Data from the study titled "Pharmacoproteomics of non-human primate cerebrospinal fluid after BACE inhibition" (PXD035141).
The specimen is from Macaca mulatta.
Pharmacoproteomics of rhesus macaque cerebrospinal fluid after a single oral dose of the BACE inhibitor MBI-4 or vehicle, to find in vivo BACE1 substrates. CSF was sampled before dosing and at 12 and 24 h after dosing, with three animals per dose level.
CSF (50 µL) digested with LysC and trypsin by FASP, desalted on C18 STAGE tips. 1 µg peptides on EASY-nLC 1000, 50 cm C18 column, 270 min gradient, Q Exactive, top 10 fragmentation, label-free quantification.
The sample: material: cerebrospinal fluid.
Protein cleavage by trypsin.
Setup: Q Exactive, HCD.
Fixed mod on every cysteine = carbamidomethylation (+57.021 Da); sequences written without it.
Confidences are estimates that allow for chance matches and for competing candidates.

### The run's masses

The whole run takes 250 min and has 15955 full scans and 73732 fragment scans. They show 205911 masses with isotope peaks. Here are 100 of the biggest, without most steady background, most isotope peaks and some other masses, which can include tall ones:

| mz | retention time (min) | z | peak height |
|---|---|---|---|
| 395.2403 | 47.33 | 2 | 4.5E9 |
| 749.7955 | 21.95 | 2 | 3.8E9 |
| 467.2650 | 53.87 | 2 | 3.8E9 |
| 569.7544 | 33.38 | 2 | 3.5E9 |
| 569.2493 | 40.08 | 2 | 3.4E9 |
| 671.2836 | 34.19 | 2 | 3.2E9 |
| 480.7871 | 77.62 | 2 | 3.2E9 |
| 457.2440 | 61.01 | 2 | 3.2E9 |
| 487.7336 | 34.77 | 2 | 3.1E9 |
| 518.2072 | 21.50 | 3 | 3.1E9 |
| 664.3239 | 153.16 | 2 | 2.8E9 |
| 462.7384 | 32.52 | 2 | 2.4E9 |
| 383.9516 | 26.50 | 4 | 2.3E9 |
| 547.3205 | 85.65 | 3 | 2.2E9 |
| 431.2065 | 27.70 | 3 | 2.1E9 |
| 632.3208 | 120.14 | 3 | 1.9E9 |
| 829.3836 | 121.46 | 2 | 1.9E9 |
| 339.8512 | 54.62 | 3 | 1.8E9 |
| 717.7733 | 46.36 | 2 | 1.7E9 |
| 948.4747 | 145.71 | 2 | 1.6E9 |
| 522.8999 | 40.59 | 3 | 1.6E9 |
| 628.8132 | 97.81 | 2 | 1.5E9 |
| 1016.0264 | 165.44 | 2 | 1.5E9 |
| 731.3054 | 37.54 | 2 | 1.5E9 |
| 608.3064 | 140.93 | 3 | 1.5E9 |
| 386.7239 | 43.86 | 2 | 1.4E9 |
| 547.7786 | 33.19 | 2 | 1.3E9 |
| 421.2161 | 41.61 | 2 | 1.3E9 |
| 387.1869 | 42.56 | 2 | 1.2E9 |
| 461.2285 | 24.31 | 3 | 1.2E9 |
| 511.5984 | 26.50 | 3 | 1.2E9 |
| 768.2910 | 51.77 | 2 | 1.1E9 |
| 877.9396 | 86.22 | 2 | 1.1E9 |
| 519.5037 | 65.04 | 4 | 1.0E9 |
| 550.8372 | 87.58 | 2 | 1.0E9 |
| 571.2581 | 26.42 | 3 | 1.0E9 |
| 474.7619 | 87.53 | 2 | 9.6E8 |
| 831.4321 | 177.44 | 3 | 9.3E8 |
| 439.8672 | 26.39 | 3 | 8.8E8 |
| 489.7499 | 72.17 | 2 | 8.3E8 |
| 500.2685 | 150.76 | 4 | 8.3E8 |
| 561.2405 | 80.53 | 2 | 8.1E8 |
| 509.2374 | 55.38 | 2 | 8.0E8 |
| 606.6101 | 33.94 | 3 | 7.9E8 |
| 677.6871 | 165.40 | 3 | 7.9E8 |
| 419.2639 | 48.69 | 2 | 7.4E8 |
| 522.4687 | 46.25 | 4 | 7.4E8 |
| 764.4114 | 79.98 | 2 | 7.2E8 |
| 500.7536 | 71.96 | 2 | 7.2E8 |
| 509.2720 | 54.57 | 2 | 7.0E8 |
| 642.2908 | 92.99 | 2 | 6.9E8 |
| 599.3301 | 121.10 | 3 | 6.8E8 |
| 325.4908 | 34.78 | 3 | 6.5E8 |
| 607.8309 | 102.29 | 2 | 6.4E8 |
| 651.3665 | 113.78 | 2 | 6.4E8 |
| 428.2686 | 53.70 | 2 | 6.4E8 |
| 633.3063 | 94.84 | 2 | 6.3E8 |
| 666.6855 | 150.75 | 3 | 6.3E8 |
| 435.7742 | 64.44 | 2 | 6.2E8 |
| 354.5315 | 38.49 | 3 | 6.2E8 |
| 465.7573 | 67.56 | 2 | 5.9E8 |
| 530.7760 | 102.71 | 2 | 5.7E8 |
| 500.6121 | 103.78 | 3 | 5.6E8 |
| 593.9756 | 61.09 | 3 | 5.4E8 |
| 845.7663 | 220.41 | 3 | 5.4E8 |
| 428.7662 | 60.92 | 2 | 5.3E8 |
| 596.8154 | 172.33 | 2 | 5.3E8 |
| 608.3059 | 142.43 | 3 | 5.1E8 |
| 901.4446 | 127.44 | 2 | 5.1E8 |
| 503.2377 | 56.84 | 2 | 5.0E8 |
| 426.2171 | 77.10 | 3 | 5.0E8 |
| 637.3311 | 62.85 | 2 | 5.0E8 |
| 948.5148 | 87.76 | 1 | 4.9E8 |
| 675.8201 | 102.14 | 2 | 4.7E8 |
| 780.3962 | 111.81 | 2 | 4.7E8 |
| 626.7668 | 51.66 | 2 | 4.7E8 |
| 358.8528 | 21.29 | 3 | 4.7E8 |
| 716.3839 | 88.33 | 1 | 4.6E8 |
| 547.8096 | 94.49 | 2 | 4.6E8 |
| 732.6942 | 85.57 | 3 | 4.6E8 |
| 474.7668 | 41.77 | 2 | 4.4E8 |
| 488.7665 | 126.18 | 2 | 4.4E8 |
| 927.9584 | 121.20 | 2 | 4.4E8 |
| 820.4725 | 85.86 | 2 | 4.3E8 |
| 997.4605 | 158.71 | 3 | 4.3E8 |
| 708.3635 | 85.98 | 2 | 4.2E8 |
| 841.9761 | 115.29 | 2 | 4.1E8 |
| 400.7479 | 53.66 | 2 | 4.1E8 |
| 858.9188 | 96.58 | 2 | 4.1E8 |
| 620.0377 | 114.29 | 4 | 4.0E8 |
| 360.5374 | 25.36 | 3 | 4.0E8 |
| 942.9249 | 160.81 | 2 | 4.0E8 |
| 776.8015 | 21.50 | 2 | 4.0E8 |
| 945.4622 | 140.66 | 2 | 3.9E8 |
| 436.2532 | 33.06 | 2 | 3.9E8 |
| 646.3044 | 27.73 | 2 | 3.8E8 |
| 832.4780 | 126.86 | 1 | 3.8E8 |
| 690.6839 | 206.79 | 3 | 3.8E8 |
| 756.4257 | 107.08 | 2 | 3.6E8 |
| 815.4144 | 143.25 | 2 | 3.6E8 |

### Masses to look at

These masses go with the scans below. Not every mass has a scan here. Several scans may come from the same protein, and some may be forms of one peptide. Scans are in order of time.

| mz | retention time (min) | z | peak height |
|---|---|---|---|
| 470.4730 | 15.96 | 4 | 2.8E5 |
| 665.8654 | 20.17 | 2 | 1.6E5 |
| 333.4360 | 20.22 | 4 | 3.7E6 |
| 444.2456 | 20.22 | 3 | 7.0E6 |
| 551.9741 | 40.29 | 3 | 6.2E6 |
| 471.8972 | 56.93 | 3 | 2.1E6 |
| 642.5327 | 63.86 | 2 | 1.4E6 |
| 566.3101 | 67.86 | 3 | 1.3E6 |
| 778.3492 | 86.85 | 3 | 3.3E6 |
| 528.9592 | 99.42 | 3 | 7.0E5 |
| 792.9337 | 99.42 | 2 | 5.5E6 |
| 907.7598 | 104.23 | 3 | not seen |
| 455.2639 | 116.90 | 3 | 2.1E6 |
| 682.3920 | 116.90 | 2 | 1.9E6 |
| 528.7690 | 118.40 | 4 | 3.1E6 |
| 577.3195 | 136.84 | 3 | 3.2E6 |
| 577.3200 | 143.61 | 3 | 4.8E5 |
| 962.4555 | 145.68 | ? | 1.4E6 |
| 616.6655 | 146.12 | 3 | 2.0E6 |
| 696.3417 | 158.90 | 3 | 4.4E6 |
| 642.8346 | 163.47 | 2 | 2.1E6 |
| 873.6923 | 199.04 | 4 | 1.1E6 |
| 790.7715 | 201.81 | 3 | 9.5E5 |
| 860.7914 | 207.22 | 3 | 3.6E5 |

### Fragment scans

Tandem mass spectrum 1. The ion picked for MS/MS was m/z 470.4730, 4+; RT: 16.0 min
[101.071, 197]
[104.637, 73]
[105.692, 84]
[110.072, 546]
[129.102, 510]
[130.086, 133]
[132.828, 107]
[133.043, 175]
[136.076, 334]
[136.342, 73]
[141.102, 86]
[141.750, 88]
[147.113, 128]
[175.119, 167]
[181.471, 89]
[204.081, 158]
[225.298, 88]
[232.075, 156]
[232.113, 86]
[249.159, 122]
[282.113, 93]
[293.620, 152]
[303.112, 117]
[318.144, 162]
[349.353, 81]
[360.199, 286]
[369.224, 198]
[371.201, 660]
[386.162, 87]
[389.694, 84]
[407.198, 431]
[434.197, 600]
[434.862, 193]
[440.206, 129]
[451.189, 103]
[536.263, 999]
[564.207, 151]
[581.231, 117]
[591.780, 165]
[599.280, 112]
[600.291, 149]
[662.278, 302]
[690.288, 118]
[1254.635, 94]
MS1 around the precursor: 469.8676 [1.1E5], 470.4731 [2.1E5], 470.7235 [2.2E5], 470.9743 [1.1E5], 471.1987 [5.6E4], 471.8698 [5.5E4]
Assigned peaks: y1 +R = 175.119 | y3 +PP = 369.224 | y6++ +SRE = 371.201 | y10++ = 536.263 | y11++ +Q = 600.291 | b5 = 581.231 | y11-NH3++ = 591.780 | b5-NH3 = 564.207 | b5-H2O++ = 282.113 | a1 = 101.071 | imm H = 110.072
Putative IDs: {"QEHEGVQGASDSREPPR": "90%"}
From: Lymphocyte specific protein 1 (LSP1, F7EH63)

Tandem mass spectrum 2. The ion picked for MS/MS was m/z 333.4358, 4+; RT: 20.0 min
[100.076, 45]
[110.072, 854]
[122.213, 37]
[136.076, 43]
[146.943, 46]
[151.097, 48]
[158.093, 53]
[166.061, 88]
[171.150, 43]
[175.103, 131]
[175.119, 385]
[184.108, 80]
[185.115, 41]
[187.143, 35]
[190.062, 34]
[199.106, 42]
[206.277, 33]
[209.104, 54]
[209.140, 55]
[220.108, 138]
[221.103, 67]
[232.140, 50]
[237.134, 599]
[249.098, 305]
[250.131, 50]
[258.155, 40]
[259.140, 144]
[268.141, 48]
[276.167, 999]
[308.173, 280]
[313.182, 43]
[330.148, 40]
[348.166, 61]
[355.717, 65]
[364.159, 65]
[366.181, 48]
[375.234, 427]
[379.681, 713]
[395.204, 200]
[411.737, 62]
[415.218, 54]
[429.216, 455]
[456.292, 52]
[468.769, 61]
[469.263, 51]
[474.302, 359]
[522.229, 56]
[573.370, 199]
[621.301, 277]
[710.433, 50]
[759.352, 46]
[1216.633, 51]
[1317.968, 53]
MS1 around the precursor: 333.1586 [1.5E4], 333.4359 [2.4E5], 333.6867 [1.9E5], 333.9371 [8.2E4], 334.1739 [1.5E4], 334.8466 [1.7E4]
Assigned peaks: y1 +R = 175.119 | y2 +T = 276.167 | y3 +V = 375.234 | y4 +V = 474.302 | y5 +V = 573.370 | y6 +H = 710.433 | y6++ = 355.717 | y8++ +PE = 468.769 | b2 +VH = 237.134 | b3 +A = 308.173 | b4 +S = 395.204 | b6 +PE = 621.301 | b7++ +H = 379.681 | b8++ +V = 429.216 | y1-NH3 = 158.093 | y2-H2O = 258.155 | y2-NH3 = 259.140 | y4-H2O = 456.292 | a2 = 209.140 | int. HA = 209.104 | int. PEH = 364.159 | imm H = 110.072
Putative IDs: {"VHASPEHVVVTR": "99%"}
From: Inter-alpha-trypsin inhibitor heavy chain 4 (ITIH4, F7GAG4)

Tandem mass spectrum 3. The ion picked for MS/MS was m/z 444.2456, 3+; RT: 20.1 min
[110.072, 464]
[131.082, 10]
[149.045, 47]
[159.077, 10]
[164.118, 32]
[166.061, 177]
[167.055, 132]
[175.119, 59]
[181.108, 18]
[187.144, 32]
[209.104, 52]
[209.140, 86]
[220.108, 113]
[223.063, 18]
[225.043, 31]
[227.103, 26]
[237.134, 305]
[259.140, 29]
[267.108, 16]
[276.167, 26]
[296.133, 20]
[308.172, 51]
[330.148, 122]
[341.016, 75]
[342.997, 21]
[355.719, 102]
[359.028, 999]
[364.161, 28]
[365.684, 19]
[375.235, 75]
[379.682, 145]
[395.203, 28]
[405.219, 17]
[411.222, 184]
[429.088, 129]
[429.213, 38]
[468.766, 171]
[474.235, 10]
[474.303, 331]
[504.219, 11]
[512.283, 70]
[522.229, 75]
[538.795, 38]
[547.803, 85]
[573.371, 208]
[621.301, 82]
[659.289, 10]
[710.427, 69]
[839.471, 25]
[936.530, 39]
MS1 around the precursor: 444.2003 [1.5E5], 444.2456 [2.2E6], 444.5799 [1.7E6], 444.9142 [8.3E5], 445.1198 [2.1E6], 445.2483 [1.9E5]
Same neutral mass as scan 2, at another charge and at about the same time. Recurring here: that scan's y1, y2, y3, y4, y5, y6, y6++ and y8++.
Assigned peaks: y1 +R = 175.119 | y2 +T = 276.167 | y3 +V = 375.235 | y4 +V = 474.303 | y5 +V = 573.371 | y6 +H = 710.427 | y6++ = 355.719 | y7 +E = 839.471 | y8 +P = 936.530 | y8++ = 468.766 | y9++ +S = 512.283 | y10++ +A = 547.803 | y11+++ +H = 411.222 | b2 +VH = 237.134 | b3 +A = 308.172 | b4 +S = 395.203 | b6 +PE = 621.301 | b7++ +H = 379.682 | b8++ +V = 429.213 | y2-NH3 = 259.140 | y10-H2O++ = 538.795 | a2 = 209.140 | int. AS-CO = 131.082 | int. AS = 159.077 | int. HA-CO = 181.108 | int. HA = 209.104 | int. PE = 227.103 | int. EH = 267.108 | int. HAS = 296.133 | int. PEH = 364.161 | imm H = 110.072
Putative IDs: {"VHASPEHVVVTR": "99%"}
From: Inter-alpha-trypsin inhibitor heavy chain 4 (ITIH4, F7GAG4)

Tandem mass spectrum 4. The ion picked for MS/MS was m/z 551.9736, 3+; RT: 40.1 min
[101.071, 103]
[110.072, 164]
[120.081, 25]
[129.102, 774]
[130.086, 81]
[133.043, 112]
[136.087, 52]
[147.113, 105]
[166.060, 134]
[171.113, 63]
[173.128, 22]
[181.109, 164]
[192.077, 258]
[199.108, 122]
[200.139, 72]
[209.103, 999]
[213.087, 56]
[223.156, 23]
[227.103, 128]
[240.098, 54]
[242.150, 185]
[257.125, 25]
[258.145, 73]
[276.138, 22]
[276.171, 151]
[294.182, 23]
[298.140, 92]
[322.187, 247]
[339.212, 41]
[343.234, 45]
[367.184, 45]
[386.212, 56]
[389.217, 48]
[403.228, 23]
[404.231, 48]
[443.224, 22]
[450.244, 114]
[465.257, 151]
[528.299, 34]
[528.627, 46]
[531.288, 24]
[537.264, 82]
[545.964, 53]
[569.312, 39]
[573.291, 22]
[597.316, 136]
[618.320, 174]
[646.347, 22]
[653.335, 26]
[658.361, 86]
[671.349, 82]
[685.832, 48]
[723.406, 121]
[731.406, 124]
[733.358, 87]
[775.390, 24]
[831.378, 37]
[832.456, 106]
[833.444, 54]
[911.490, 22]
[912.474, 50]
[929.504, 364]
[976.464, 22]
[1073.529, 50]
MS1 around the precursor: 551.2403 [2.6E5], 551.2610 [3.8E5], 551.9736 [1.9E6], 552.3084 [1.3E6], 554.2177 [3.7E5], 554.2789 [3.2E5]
Assigned peaks: y1 +K = 147.113 | y3 +QQ = 403.228 | y4 +Q = 531.288 | y5 +S = 618.320 | y6 +L = 731.406 | y7 +T = 832.456 | y8 +P = 929.504 | y8++ = 465.257 | y12++ = 723.406 | b2 +AH = 209.103 | b3 +I = 322.187 | b4 +Q = 450.244 | b5 +F = 597.316 | y1-H2O = 129.102 | y1-NH3 = 130.086 | y2-NH3 = 258.145 | y8-H2O = 911.490 | y8-NH3 = 912.474 | y11-NH3++ = 658.361 | a2 = 181.109 | prec-H2O+++ = 545.964 | int. PT-CO = 171.113 | int. PT = 199.108 | int. IQ = 242.150 | int. QQ = 257.125 | int. FK = 276.171 | int. IQF = 389.217 | int. QFK = 404.231 | imm Q = 101.071 | imm H = 110.072 | imm F = 120.081
Putative IDs: {"AHIQFKPTLSQQQK": "99%"}
From: Inter-alpha-trypsin inhibitor heavy chain 4 (ITIH4, F7GAG4)
Further peaks fit a co-eluting peptide: NLREGTCPEAPTDECKPVK, charge 4, m/z 551.01; its peaks: y3 = 343.234 | b6 = 671.349 | b7 = 831.378 | y9 = 1073.529

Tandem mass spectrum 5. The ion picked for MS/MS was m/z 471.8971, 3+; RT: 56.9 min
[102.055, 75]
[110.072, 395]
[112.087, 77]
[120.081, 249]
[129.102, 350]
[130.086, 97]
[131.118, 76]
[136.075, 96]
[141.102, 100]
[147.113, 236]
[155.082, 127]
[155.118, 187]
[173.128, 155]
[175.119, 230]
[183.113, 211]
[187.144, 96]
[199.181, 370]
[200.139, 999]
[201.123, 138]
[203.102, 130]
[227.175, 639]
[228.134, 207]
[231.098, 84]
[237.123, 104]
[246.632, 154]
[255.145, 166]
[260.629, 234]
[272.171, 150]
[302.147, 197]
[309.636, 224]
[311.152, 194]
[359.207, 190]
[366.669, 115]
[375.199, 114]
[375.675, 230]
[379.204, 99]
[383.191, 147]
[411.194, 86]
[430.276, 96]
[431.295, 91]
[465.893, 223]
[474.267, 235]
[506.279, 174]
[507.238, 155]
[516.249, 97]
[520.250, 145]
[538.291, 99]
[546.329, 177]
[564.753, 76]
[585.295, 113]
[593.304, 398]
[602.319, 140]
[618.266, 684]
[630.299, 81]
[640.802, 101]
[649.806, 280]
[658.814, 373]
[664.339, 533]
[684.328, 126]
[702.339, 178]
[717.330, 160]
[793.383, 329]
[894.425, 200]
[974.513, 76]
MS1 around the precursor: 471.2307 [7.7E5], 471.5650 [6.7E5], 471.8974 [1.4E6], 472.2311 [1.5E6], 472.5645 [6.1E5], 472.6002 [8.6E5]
Assigned peaks: y1 +R = 175.119 | y2 +P = 272.171 | y3 +S = 359.207 | y4 +F = 506.279 | y5 +S = 593.304 | y6 +A = 664.339 | y7 +E = 793.383 | y8 +T = 894.425 | y9++ +H = 516.249 | y11++ +LD = 630.299 | y12++ +G = 658.814 | b2 +PG = 155.082 | b4 +LD = 383.191 | b5 +H = 520.250 | b5++ = 260.629 | b6++ +T = 311.152 | b7++ +E = 375.675 | b8++ +A = 411.194 | y2-NH3 = 255.145 | y9-H2O++ = 507.238 | y10-H2O++ = 564.753 | y12-H2O++ = 649.806 | b6-H2O++ = 302.147 | b7-H2O++ = 366.669 | prec-H2O+++ = 465.893 | int. TE-CO = 203.102 | int. TE = 231.098 | imm E = 102.055 | imm H = 110.072 | imm R-NH3 = 112.087 | imm F = 120.081
Putative IDs: {"PGLDHTEASFSPR": "99%"}
From: Inter-alpha-trypsin inhibitor heavy chain 4 (ITIH4, F7GAG4)

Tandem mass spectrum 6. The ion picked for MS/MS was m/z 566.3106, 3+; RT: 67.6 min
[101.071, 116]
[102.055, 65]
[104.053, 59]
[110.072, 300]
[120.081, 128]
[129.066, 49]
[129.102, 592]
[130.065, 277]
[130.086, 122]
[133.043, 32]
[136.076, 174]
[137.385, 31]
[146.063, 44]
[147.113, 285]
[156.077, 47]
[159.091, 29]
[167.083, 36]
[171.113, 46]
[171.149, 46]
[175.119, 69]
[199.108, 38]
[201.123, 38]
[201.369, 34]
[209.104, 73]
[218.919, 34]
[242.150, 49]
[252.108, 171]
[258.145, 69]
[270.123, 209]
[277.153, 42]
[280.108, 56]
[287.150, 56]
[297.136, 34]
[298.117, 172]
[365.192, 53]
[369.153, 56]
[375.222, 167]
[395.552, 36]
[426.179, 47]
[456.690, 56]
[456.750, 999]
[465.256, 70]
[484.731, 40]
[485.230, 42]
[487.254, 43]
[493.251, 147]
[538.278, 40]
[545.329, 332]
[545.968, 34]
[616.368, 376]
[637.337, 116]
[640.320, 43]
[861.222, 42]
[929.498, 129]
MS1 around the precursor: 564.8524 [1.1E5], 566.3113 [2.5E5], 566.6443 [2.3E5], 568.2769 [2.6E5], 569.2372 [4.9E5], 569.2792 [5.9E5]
Assigned peaks: y1 +K = 147.113 | y8 = 929.498 | y8++ = 465.256 | b2 +(+43.01)-AH = 252.108 | b3 +I = 365.192 | b4 +Q = 493.251 | b5 +F = 640.320 | y1-H2O = 129.102 | y1-NH3 = 130.086 | y2-NH3 = 258.145 | imm Q = 101.071 | imm H = 110.072 | imm F = 120.081
Putative IDs: {"(+43.01)-AHIQFKPTLSQQQK": "40%"}
From: Inter-alpha-trypsin inhibitor heavy chain 4 (ITIH4, F7GAG4), if the peptide is right

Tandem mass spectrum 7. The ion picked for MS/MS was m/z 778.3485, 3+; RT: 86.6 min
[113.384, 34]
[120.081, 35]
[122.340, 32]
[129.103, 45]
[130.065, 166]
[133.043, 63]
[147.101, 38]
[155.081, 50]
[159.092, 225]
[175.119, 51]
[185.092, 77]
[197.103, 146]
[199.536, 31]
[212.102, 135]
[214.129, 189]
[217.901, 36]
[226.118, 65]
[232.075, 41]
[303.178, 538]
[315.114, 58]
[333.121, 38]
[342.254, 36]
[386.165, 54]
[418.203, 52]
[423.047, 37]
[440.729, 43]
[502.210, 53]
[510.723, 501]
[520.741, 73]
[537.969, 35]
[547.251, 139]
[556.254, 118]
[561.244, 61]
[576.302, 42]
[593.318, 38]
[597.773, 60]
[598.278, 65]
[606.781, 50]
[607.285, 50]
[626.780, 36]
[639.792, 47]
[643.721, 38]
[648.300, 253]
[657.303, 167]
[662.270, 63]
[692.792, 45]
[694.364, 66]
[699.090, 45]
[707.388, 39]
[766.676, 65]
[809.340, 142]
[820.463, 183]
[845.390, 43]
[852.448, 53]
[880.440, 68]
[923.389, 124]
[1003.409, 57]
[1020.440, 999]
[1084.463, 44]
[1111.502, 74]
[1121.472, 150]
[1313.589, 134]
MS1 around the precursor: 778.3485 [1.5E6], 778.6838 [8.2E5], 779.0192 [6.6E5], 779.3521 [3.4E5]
Assigned peaks: y1 +R = 175.119 | y2 +Q = 303.178 | y3 +D = 418.203 | y4 +E = 547.251 | y5 +D = 662.270 | y6 +F = 809.340 | y7 +N = 923.389 | y8 +P = 1020.440 | y8++ = 510.723 | y9 +T = 1121.472 | y9++ = 561.244 | b2 +GR = 214.129 | b6 = 593.318 | b7 +T = 694.364 | b8 +W = 880.440 | b8++ = 440.729 | b9++ +C = 520.741 | b10 +A = 1111.502 | b10++ = 556.254 | b11++ +T = 606.781 | b12 +T = 1313.589 | b12++ = 657.303 | y8-NH3 = 1003.409 | y8-NH3++ = 502.210 | b2-NH3 = 197.103 | b11-H2O++ = 597.773 | b11-NH3++ = 598.278 | b12-H2O++ = 648.300 | a8 = 852.448 | int. PG = 155.081 | int. PN = 212.102 | int. PQ = 226.118 | int. CA = 232.075 | int. CAT-H2O = 315.114 | int. CAT = 333.121 | imm F = 120.081 | imm C(cam) = 133.043 | imm W = 159.092 | b11++ isotope = 607.285
Putative IDs: {"GRPGPQTWCATTPNFDEDQR": "99%"}
From: Coagulation factor XII (F12, F7FY72)

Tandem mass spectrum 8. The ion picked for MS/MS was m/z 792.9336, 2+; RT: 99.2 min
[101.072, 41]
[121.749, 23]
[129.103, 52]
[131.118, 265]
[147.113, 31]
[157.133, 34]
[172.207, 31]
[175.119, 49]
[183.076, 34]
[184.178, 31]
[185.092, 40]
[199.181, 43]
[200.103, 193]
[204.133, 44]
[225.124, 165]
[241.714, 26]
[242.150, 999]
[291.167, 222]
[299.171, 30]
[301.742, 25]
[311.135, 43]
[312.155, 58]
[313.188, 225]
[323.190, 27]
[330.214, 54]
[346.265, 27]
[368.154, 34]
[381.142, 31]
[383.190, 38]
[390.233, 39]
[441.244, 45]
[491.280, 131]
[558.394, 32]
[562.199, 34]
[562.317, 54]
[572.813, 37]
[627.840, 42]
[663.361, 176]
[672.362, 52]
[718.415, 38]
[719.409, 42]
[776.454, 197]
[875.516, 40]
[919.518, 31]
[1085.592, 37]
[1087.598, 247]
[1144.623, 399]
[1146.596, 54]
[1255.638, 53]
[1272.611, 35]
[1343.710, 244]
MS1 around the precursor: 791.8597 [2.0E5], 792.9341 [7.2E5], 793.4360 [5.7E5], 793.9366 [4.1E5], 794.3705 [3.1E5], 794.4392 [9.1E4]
Assigned peaks: y1 +K = 147.113 | y2 +G = 204.133 | y3 +S = 291.167 | y4 +V = 390.233 | y5 +T = 491.280 | y6 +A = 562.317 | y7 +T = 663.361 | y8 +L = 776.454 | y9 +V = 875.516 | y11 +PD = 1087.598 | y12 +G = 1144.623 | y12++ = 572.813 | y14 +AQ = 1343.710 | y14++ = 672.362 | b2 +LQ = 242.150 | b3 +A = 313.188 | b4 +Q = 441.244 | y1-H2O = 129.103 | y13-NH3 = 1255.638 | y13-H2O++ = 627.840 | b2-NH3 = 225.124 | int. QA = 200.103 | int. PDV = 312.155 | imm Q = 101.072
Putative IDs: {"LQAQGPDVLTATVSGK": "99%"}
From: Inter-alpha-trypsin inhibitor heavy chain 4 (ITIH4, F7GAG4)

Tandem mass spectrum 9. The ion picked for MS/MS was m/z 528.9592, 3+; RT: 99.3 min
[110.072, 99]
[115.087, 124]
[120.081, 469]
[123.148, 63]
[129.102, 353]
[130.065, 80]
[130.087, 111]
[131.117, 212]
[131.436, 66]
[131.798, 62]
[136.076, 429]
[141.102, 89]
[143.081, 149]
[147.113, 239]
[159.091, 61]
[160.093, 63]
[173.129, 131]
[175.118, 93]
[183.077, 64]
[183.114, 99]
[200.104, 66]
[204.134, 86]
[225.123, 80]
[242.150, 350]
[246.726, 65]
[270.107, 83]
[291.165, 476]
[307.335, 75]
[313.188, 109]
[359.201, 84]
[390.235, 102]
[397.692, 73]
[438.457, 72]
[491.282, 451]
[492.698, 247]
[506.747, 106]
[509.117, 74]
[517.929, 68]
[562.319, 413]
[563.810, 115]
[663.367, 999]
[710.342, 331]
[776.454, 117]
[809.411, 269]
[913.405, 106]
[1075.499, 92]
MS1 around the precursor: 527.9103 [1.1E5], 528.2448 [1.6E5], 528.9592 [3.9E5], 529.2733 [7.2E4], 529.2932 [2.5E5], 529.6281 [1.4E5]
The same neutral mass as scan 8, at another charge and at about the same time. Recurring here: scan 8's y1, y2, y3, y4, y5, y6, y7 and y8.
Assigned peaks: y1 +K = 147.113 | y2 +G = 204.134 | y3 +S = 291.165 | y4 +V = 390.235 | y5 +T = 491.282 | y6 +A = 562.319 | y7 +T = 663.367 | y8 +L = 776.454 | b2 +LQ = 242.150 | b3 +A = 313.188 | b7 = 710.342 | b8 +V = 809.411 | y1-H2O = 129.102 | y1-NH3 = 130.087 | y12-H2O++ = 563.810 | b2-NH3 = 225.123 | int. QA = 200.104 | int. GPD = 270.107
Putative IDs: {"LQAQGPDVLTATVSGK": "99%"}
From: Inter-alpha-trypsin inhibitor heavy chain 4 (ITIH4, F7GAG4)

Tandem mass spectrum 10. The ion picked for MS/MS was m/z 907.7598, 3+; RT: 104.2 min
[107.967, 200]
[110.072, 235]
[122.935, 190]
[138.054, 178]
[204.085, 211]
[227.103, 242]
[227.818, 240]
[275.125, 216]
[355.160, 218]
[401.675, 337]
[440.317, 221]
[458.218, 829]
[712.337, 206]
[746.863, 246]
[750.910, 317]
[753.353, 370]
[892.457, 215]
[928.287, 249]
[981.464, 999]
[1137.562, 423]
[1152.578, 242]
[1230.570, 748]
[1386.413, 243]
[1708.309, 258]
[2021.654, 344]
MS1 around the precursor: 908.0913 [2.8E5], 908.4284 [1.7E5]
Assigned peaks: y6 = 753.353 | y8 +EV = 981.464 | y10 +GV = 1137.562 | b2 +HH = 275.125 | b7++ = 401.675 | b8++ +L = 458.218 | b11 +LSD = 1230.570 | int. PE = 227.103 | int. PEQ = 355.160 | imm H = 110.072
Putative IDs: {"HHQGPMNLLSDPEQGVEVTGQYER": "90%"}
From: Inter-alpha-trypsin inhibitor heavy chain 4 (ITIH4, F7GAG4)

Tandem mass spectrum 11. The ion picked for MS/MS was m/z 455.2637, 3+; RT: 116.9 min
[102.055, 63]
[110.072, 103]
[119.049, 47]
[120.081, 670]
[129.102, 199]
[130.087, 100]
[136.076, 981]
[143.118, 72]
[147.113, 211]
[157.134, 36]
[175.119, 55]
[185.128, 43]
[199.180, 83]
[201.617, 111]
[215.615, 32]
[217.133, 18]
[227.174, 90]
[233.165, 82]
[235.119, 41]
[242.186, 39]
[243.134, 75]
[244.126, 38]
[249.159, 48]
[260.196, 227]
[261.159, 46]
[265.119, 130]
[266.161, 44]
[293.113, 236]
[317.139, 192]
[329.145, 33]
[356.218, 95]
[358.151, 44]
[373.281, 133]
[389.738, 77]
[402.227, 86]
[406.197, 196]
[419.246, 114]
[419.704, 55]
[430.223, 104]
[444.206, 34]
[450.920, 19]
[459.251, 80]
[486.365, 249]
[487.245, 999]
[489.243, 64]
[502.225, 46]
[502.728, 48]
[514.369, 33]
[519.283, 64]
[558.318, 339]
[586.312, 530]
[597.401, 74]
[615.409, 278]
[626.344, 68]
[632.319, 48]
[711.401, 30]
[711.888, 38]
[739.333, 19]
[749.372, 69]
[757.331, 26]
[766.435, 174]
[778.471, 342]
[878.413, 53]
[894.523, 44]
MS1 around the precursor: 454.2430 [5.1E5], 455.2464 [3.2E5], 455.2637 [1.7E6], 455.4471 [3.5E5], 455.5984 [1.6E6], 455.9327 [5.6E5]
Assigned peaks: y1 +K = 147.113 | y2 +L = 260.196 | y3 +L = 373.281 | y4 +L = 486.365 | y5 +E = 615.409 | y6 +Y = 778.471 | y6++ = 389.738 | b2 +RC = 317.139 | b3 +L = 430.223 | b3++ = 215.615 | b4 +G = 487.245 | b4++ = 244.126 | b5 +V = 586.312 | b6 +Y = 749.372 | b7 +E = 878.413 | y1-H2O = 129.102 | y1-NH3 = 130.087 | y2-H2O = 242.186 | y5-H2O = 597.401 | b4-H2O++ = 235.119 | a3 = 402.227 | a4 = 459.251 | a5 = 558.318 | int. LL-CO = 199.180 | int. LL = 227.174 | int. EL = 243.134 | int. YE-CO = 265.119 | int. YE = 293.113 | int. ELL = 356.218 | int. YEL = 406.197 | int. YELL = 519.283 | imm E = 102.055 | imm Y = 136.076
Putative IDs: {"RCLGVYELLLK": "99%"}
From: Inter-alpha-trypsin inhibitor heavy chain 4 (ITIH4, F7GAG4)

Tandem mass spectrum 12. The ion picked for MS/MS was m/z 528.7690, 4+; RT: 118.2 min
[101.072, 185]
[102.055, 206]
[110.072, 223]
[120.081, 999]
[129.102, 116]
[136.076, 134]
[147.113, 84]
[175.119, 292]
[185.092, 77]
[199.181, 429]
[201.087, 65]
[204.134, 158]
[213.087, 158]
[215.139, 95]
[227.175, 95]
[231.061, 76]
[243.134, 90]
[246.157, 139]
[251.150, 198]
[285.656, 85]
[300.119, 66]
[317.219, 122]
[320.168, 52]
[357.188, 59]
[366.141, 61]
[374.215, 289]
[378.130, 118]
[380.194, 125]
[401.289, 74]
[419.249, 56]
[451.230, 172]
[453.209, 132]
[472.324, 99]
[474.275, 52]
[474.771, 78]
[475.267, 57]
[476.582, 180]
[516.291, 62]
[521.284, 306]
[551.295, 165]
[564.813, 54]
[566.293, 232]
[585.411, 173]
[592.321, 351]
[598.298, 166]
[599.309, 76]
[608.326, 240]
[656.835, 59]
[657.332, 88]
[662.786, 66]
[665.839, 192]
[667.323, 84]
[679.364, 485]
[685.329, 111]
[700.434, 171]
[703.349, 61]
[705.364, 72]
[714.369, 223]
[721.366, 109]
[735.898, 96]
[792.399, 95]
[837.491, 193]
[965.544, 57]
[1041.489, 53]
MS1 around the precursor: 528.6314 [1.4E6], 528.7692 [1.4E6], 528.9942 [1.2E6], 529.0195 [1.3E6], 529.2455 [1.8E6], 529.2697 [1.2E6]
Assigned peaks: y1 +R = 175.119 | y3 +LL = 401.289 | y4 +A = 472.324 | y5 +L = 585.411 | y6 +D = 700.434 | y7 +H = 837.491 | y7++ = 419.249 | y8 +Q = 965.544 | y9++ +Y = 564.813 | y10++ +S = 608.326 | y11++ +D = 665.839 | y12++ +P = 714.369 | y12+++ = 476.582 | b2 +LH = 251.150 | b3 +E = 380.194 | b4 +A = 451.230 | b5 +F = 598.298 | b6 +S = 685.329 | y8-H2O++ = 474.275 | y8-NH3++ = 474.771 | y11-H2O++ = 656.835 | y11-NH3++ = 657.332 | y12-H2O++ = 705.364 | b6-H2O = 667.323 | int. SP = 185.092 | int. LL-CO = 199.181 | int. EA = 201.087 | int. PD = 213.087 | int. LL = 227.175 | int. SPD = 300.119 | imm Q = 101.072 | imm E = 102.055 | imm H = 110.072 | imm F = 120.081 | imm Y = 136.076
Putative IDs: {"LHEAFSPDSYQHDLALLR": "99%"}
From: Coagulation factor XII (F12, F7FY72)

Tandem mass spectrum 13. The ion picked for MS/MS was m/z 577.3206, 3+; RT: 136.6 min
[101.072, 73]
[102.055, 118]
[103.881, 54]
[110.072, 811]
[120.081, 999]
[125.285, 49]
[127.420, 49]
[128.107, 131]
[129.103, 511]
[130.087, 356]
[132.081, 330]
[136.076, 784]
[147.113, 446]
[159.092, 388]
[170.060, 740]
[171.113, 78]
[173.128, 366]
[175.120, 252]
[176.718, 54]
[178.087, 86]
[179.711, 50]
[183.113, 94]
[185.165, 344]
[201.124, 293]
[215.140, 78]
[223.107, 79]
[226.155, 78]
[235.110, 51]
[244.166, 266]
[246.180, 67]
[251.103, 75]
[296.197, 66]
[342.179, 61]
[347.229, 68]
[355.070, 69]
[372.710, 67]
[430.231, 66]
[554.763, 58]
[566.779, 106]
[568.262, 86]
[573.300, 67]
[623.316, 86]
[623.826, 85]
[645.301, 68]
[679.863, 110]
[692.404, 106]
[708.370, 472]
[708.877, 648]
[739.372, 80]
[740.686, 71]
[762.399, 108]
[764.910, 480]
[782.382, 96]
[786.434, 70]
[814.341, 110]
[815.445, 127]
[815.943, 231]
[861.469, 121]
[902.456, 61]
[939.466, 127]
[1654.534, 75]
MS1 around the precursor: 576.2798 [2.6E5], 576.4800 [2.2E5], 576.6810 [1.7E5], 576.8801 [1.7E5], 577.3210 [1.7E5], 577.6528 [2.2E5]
Assigned peaks: y1 +R = 175.120 | y7++ = 372.710 | y8++ +D = 430.231 | y10++ +SW = 566.779 | y11++ +L = 623.316 | y12++ +L = 679.863 | y13++ +G = 708.370 | y14++ +I = 764.910 | y15++ +T = 815.445 | b2 +VT = 201.124 | b2-H2O = 183.113 | b3-H2O = 296.197 | a2 = 173.128 | imm E = 102.055 | imm W = 159.092 | y13++ isotope = 708.877 | y15++ isotope = 815.943
Putative IDs: {"VTIGLLSWDGRGEGLR as its M+1 isotope": "99%"}
From: Inter-alpha-trypsin inhibitor heavy chain 4 (ITIH4, F7GAG4)

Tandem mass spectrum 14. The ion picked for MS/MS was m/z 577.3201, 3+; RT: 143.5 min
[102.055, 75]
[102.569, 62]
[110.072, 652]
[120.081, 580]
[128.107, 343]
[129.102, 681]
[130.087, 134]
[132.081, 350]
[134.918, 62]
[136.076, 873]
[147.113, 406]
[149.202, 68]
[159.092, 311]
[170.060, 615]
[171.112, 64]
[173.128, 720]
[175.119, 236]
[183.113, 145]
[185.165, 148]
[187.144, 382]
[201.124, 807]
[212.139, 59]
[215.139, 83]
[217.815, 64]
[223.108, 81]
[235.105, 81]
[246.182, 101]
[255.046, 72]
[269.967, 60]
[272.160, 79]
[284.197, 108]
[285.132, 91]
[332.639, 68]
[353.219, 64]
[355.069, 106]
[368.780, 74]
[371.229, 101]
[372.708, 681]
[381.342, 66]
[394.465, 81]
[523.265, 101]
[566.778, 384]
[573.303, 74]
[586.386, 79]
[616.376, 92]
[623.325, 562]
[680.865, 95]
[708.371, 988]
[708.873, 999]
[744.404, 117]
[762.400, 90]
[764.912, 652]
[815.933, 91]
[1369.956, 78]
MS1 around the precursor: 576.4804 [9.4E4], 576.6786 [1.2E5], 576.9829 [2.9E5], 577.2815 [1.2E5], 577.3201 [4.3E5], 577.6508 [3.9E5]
Assigned peaks: y1 +R = 175.119 | y7 = 744.404 | y7++ = 372.708 | y9++ +WD = 523.265 | y10++ +S = 566.778 | y11++ +L = 623.325 | y13++ +GL = 708.371 | y14++ +I = 764.912 | b2 +VT = 201.124 | b4 +IG = 371.229 | b2-H2O = 183.113 | b4-H2O = 353.219 | a2 = 173.128 | int. IG = 171.112 | int. TI-CO = 187.144 | int. TI = 215.139 | int. TIG = 272.160 | int. IGL = 284.197 | imm E = 102.055 | imm W = 159.092 | y13++ isotope = 708.873
Putative IDs: {"VTIGLLSWDGRGEGLR as its M+1 isotope": "99%"}
From: Inter-alpha-trypsin inhibitor heavy chain 4 (ITIH4, F7GAG4)

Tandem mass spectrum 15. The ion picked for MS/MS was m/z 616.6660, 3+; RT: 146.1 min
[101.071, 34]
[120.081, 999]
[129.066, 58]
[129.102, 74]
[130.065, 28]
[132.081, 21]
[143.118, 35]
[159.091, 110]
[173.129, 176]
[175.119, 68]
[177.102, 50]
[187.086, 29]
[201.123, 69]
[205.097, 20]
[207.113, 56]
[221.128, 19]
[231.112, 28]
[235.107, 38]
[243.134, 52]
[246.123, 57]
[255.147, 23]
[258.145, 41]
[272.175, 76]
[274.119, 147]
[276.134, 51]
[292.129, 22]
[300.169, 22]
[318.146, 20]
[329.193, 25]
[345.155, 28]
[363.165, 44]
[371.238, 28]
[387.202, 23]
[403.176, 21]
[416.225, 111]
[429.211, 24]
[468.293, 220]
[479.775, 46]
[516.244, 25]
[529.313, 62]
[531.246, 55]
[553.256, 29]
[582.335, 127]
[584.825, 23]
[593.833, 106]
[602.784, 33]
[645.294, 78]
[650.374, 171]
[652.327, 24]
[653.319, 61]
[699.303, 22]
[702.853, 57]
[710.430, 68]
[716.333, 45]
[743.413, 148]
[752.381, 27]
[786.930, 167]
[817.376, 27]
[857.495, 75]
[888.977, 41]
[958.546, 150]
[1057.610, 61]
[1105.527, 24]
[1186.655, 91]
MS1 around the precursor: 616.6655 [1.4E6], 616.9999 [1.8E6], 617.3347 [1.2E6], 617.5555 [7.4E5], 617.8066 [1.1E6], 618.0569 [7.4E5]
Assigned peaks: y1 +R = 175.119 | y3 +PV = 371.238 | y4 +P = 468.293 | y5 +N = 582.335 | y6 +K = 710.430 | y7 +F = 857.495 | y8 +T = 958.546 | y8++ = 479.775 | y9 +V = 1057.610 | y9++ = 529.313 | y10 +E = 1186.655 | y10++ = 593.833 | y11++ +I = 650.374 | y12++ +W = 743.413 | y13++ +S = 786.930 | y15++ +GF = 888.977 | b2 +AG = 129.066 | b3 +F = 276.134 | b4 +S = 363.165 | y10-H2O++ = 584.825 | b4-H2O = 345.155 | a2 = 101.071 | int. GF-CO = 177.102 | int. GF = 205.097 | int. FS-CO = 207.113 | int. FS = 235.107 | int. IE = 243.134 | int. SW-CO = 246.123 | int. WI-CO = 272.175 | int. SW = 274.119 | int. GFS = 292.129 | int. WI = 300.169 | int. SWI = 387.202 | int. WIE = 429.211 | int. SWIE = 516.244 | imm F = 120.081 | imm W = 159.091
Putative IDs: {"AGFSWIEVTFKNPPVR": "99%"}
From: Inter-alpha-trypsin inhibitor heavy chain 4 (ITIH4, F7GAG4)
Further peaks fit a co-eluting peptide: SLGISPFHEHAEVVFTANDSGPR, charge 4, m/z 617.55; its peaks: b2 = 201.123 | b3 = 258.145 | y3 = 329.193 | y4 = 416.225 | y6 = 645.294 | y7 = 716.333 | y8 = 817.376

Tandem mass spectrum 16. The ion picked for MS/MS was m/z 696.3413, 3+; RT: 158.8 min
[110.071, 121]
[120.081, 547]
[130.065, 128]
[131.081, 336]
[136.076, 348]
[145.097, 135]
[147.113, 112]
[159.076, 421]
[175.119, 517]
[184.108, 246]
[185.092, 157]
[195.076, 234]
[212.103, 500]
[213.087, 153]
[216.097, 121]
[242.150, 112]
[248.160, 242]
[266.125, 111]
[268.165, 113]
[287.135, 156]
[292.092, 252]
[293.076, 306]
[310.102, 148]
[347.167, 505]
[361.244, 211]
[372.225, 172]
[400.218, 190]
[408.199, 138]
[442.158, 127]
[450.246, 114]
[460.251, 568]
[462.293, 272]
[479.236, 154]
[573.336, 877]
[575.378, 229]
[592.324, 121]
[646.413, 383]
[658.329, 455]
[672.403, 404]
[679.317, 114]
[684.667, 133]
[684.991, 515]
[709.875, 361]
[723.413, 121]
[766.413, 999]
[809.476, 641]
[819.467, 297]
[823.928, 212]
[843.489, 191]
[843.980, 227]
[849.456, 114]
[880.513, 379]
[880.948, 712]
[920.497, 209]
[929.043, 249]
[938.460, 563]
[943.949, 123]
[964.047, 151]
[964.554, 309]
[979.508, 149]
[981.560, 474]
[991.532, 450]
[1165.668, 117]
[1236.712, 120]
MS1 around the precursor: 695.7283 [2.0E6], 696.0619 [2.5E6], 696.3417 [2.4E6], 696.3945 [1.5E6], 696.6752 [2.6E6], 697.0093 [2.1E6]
Assigned peaks: y1 +R = 175.119 | y3 +GD = 347.167 | y4 +I = 460.251 | y5 +L = 573.336 | y6 +V = 672.403 | y7 +F = 819.467 | y8 +C = 979.508 | y11++ +RPW = 709.875 | y12++ +I = 766.413 | y13++ +D = 823.928 | y14++ +N = 880.948 | y15++ +D = 938.460 | y16+++ +P = 658.329 | b2 +NP = 212.103 | b2-NH3 = 195.076 | b3-NH3 = 310.102 | a2 = 184.108 | int. PD-CO = 185.092 | int. PD = 213.087 | int. PDND = 442.158 | imm F = 120.081
Putative IDs: {"NPDNDIRPWCFVLIGDR": "99%"}
From: Coagulation factor XII (F12, F7FY72)
Further peaks fit a co-eluting peptide: ASAGLLGAHAAAITAYALTLTK, charge 3, m/z 695.73; its peaks: y1 = 147.113 | b2 = 159.076 | y2 = 248.160 | b4 = 287.135 | y3 = 361.244 | b5 = 400.218 | y4 = 462.293 | y5 = 575.378 | y6 = 646.413 | y7 = 809.476 | b10 = 849.456 | y8 = 880.513 | b11 = 920.497 | y9 = 981.560 | b12 = 991.532 | y12 = 1236.712

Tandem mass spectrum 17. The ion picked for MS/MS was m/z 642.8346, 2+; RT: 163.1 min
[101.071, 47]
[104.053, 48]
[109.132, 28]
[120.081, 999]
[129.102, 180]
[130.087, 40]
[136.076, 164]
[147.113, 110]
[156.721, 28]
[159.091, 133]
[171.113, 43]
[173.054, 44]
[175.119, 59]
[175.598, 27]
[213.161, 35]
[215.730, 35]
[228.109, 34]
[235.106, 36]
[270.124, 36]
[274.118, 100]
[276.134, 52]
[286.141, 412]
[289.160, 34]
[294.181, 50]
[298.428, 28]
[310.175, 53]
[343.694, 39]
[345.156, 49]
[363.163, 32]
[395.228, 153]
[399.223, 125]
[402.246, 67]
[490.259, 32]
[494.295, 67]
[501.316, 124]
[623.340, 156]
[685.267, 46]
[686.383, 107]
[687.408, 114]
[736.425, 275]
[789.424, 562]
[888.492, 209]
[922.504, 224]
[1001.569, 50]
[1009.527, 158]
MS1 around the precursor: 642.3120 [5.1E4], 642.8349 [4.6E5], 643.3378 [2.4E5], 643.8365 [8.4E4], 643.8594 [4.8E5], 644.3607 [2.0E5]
Compared with scan 15, the neutral mass is about 563.32 Da lighter. Recurring here: that scan's b3 and b4. Shifted by that mass: scan 15's y6 to 147.113 (y1 here), y7 to 294.181 (y2 here), y8 to 395.228 (y3 here), y9 to 494.295 (y4 here), y10 to 623.340 (y5 here).
Assigned peaks: y1 +K = 147.113 | y2 +F = 294.181 | y3 +T = 395.228 | y4 +V = 494.295 | y5 +E = 623.340 | y6 +I = 736.425 | y7 +W = 922.504 | y8 +S = 1009.527 | b3 +AGF = 276.134 | b4 +S = 363.163 | y1-H2O = 129.102 | y1-NH3 = 130.087 | b4-H2O = 345.156 | a2 = 101.071 | int. FS = 235.106 | int. SW = 274.118 | imm F = 120.081 | imm W = 159.091
Putative IDs: {"AGFSWIEVTFK": "99%"}
From: Inter-alpha-trypsin inhibitor heavy chain 4 (ITIH4, F7GAG4)

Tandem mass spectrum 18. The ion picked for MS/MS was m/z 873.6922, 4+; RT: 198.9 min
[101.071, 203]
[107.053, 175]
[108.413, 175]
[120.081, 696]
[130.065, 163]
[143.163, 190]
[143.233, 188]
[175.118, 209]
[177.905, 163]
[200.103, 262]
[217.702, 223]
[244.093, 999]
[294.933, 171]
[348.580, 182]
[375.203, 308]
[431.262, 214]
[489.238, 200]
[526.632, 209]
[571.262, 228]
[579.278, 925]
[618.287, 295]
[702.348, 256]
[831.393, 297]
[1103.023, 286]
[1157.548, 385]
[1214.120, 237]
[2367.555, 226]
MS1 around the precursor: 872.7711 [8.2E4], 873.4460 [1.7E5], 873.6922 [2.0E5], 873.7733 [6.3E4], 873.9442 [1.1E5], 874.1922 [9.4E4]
Assigned peaks: y1 +R = 175.118 | y3 +EA = 375.203 | y4 +N = 489.238 | y6 +NV = 702.348 | y7 +E = 831.393 | y11 = 1157.548 | y11++ = 579.278 | b2 +DQ = 244.093 | b5 +FNL = 618.287 | imm Q = 101.071 | imm F = 120.081
Putative IDs: {"DQFNLIVFSTEATQWRPSLVPASAENVNEAR as its M+2 isotope": "90%"}
From: Inter-alpha-trypsin inhibitor heavy chain 4 (ITIH4, F7GAG4)

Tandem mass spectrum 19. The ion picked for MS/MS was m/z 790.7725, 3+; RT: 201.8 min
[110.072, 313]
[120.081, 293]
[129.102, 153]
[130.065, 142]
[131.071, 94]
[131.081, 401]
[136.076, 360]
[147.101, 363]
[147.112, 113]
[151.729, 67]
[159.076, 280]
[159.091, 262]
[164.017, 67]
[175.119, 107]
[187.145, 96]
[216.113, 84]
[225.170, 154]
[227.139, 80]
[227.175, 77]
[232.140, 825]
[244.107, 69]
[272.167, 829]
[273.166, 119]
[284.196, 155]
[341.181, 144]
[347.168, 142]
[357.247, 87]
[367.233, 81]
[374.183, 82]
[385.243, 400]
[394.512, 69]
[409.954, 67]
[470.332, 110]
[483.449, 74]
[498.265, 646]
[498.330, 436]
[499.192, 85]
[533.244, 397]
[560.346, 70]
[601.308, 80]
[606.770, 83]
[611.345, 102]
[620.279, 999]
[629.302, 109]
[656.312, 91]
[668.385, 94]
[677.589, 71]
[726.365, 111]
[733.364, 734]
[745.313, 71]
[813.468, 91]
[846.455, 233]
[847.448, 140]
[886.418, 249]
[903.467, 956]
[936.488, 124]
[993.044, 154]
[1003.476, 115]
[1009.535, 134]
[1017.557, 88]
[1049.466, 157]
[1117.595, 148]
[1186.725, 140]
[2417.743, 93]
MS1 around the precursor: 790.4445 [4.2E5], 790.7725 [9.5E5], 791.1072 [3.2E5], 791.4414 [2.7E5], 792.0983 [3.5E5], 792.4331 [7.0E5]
Assigned peaks: y1 +R = 175.119 | y2 +G = 232.140 | y3 +D = 347.168 | y4 +W = 533.244 | y5 +S = 620.279 | y6 +L = 733.364 | y7 +L = 846.455 | y8 +G = 903.467 | y10 +TI = 1117.595 | y17++ = 936.488 | y18++ +L = 993.044 | b2 +TG = 159.076 | b4 +LL = 385.243 | b5 +L = 498.330 | b8 +LSD = 813.468 | b4-H2O = 367.233 | b13-H2O++ = 668.385 | a2 = 131.081 | a4 = 357.247 | a5 = 470.332 | int. LL = 227.175 | int. GLL = 284.196 | int. PDK = 341.181 | imm W = 159.091
Putative IDs: {"TGLLLLSDPDKVTIGLLSWDGR as its M+1 isotope": "99%"}
From: Inter-alpha-trypsin inhibitor heavy chain 4 (ITIH4, F7GAG4)

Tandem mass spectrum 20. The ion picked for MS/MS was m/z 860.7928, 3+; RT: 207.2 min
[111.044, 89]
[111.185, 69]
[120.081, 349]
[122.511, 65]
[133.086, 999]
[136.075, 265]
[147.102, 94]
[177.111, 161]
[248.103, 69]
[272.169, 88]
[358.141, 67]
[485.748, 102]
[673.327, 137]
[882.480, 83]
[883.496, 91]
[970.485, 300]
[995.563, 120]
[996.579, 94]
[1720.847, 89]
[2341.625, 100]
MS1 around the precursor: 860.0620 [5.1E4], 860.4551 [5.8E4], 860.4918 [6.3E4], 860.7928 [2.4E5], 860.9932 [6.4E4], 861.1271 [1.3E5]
Assigned peaks: y2 +PR = 272.169 | y6 = 673.327 | y9 +PTV = 970.485 | y9++ = 485.748 | b9 = 882.480 | b10 +I = 995.563
Putative IDs: {"LPDGSVSLIILLTDGDPTVGETNPR as its M+1 isotope": "60%"}
From: Inter-alpha-trypsin inhibitor heavy chain 4 (ITIH4, F7GAG4), if the peptide is right

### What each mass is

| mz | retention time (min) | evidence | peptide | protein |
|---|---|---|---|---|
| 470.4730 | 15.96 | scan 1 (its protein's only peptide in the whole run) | QEHEGVQGASDSREPPR | LSP1 (rests on one peptide) |
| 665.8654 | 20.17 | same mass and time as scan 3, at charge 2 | VHASPEHVVVTR | ITIH4 |
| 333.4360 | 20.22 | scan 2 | VHASPEHVVVTR | ITIH4 |
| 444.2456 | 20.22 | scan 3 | VHASPEHVVVTR | ITIH4 |
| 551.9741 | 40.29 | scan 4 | AHIQFKPTLSQQQK | ITIH4 |
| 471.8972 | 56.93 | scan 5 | PGLDHTEASFSPR | ITIH4 |
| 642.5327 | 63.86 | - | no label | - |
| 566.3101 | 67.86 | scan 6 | (+43.01)-AHIQFKPTLSQQQK (only a guess) | ITIH4, if the peptide is right |
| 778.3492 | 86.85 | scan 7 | GRPGPQTWCATTPNFDEDQR | F12 |
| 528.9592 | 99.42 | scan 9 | LQAQGPDVLTATVSGK | ITIH4 |
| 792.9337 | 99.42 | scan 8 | LQAQGPDVLTATVSGK | ITIH4 |
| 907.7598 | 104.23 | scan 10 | HHQGPMNLLSDPEQGVEVTGQYER | ITIH4 |
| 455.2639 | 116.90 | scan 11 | RCLGVYELLLK | ITIH4 |
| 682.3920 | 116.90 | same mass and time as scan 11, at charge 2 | RCLGVYELLLK | ITIH4 |
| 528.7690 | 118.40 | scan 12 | LHEAFSPDSYQHDLALLR | F12 |
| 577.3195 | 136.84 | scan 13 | VTIGLLSWDGRGEGLR as its M+1 isotope | ITIH4 |
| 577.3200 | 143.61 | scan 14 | VTIGLLSWDGRGEGLR as its M+1 isotope | ITIH4 |
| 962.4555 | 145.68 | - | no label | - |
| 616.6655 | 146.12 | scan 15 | AGFSWIEVTFKNPPVR | ITIH4 |
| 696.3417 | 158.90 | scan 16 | NPDNDIRPWCFVLIGDR | F12 |
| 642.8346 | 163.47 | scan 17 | AGFSWIEVTFK | ITIH4 |
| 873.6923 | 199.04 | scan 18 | DQFNLIVFSTEATQWRPSLVPASAENVNEAR as its M+2 isotope | ITIH4 |
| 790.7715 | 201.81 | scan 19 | TGLLLLSDPDKVTIGLLSWDGR as its M+1 isotope | ITIH4 |
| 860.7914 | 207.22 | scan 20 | LPDGSVSLIILLTDGDPTVGETNPR as its M+1 isotope (uncertain) | ITIH4, if the peptide is right |

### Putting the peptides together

- Scans 2, 3, 4, 5, 8, 9, 10, 11, 13, 14, 15, 17, 18 and 19: 11 peptides of Inter-alpha-trypsin inhibitor heavy chain 4 (ITIH4, F7GAG4). These scans cover residues 152-162, 211-224, 308-338, 497-512, 637-649, 763-786, 789-816 and 843-869 of its 977 residues. Scans 6 and 20 may belong here too.
- Scans 7, 12 and 16: 3 peptides of Coagulation factor XII (F12, F7FY72). These scans cover residues 65-84, 268-284 and 449-466 of its 615 residues.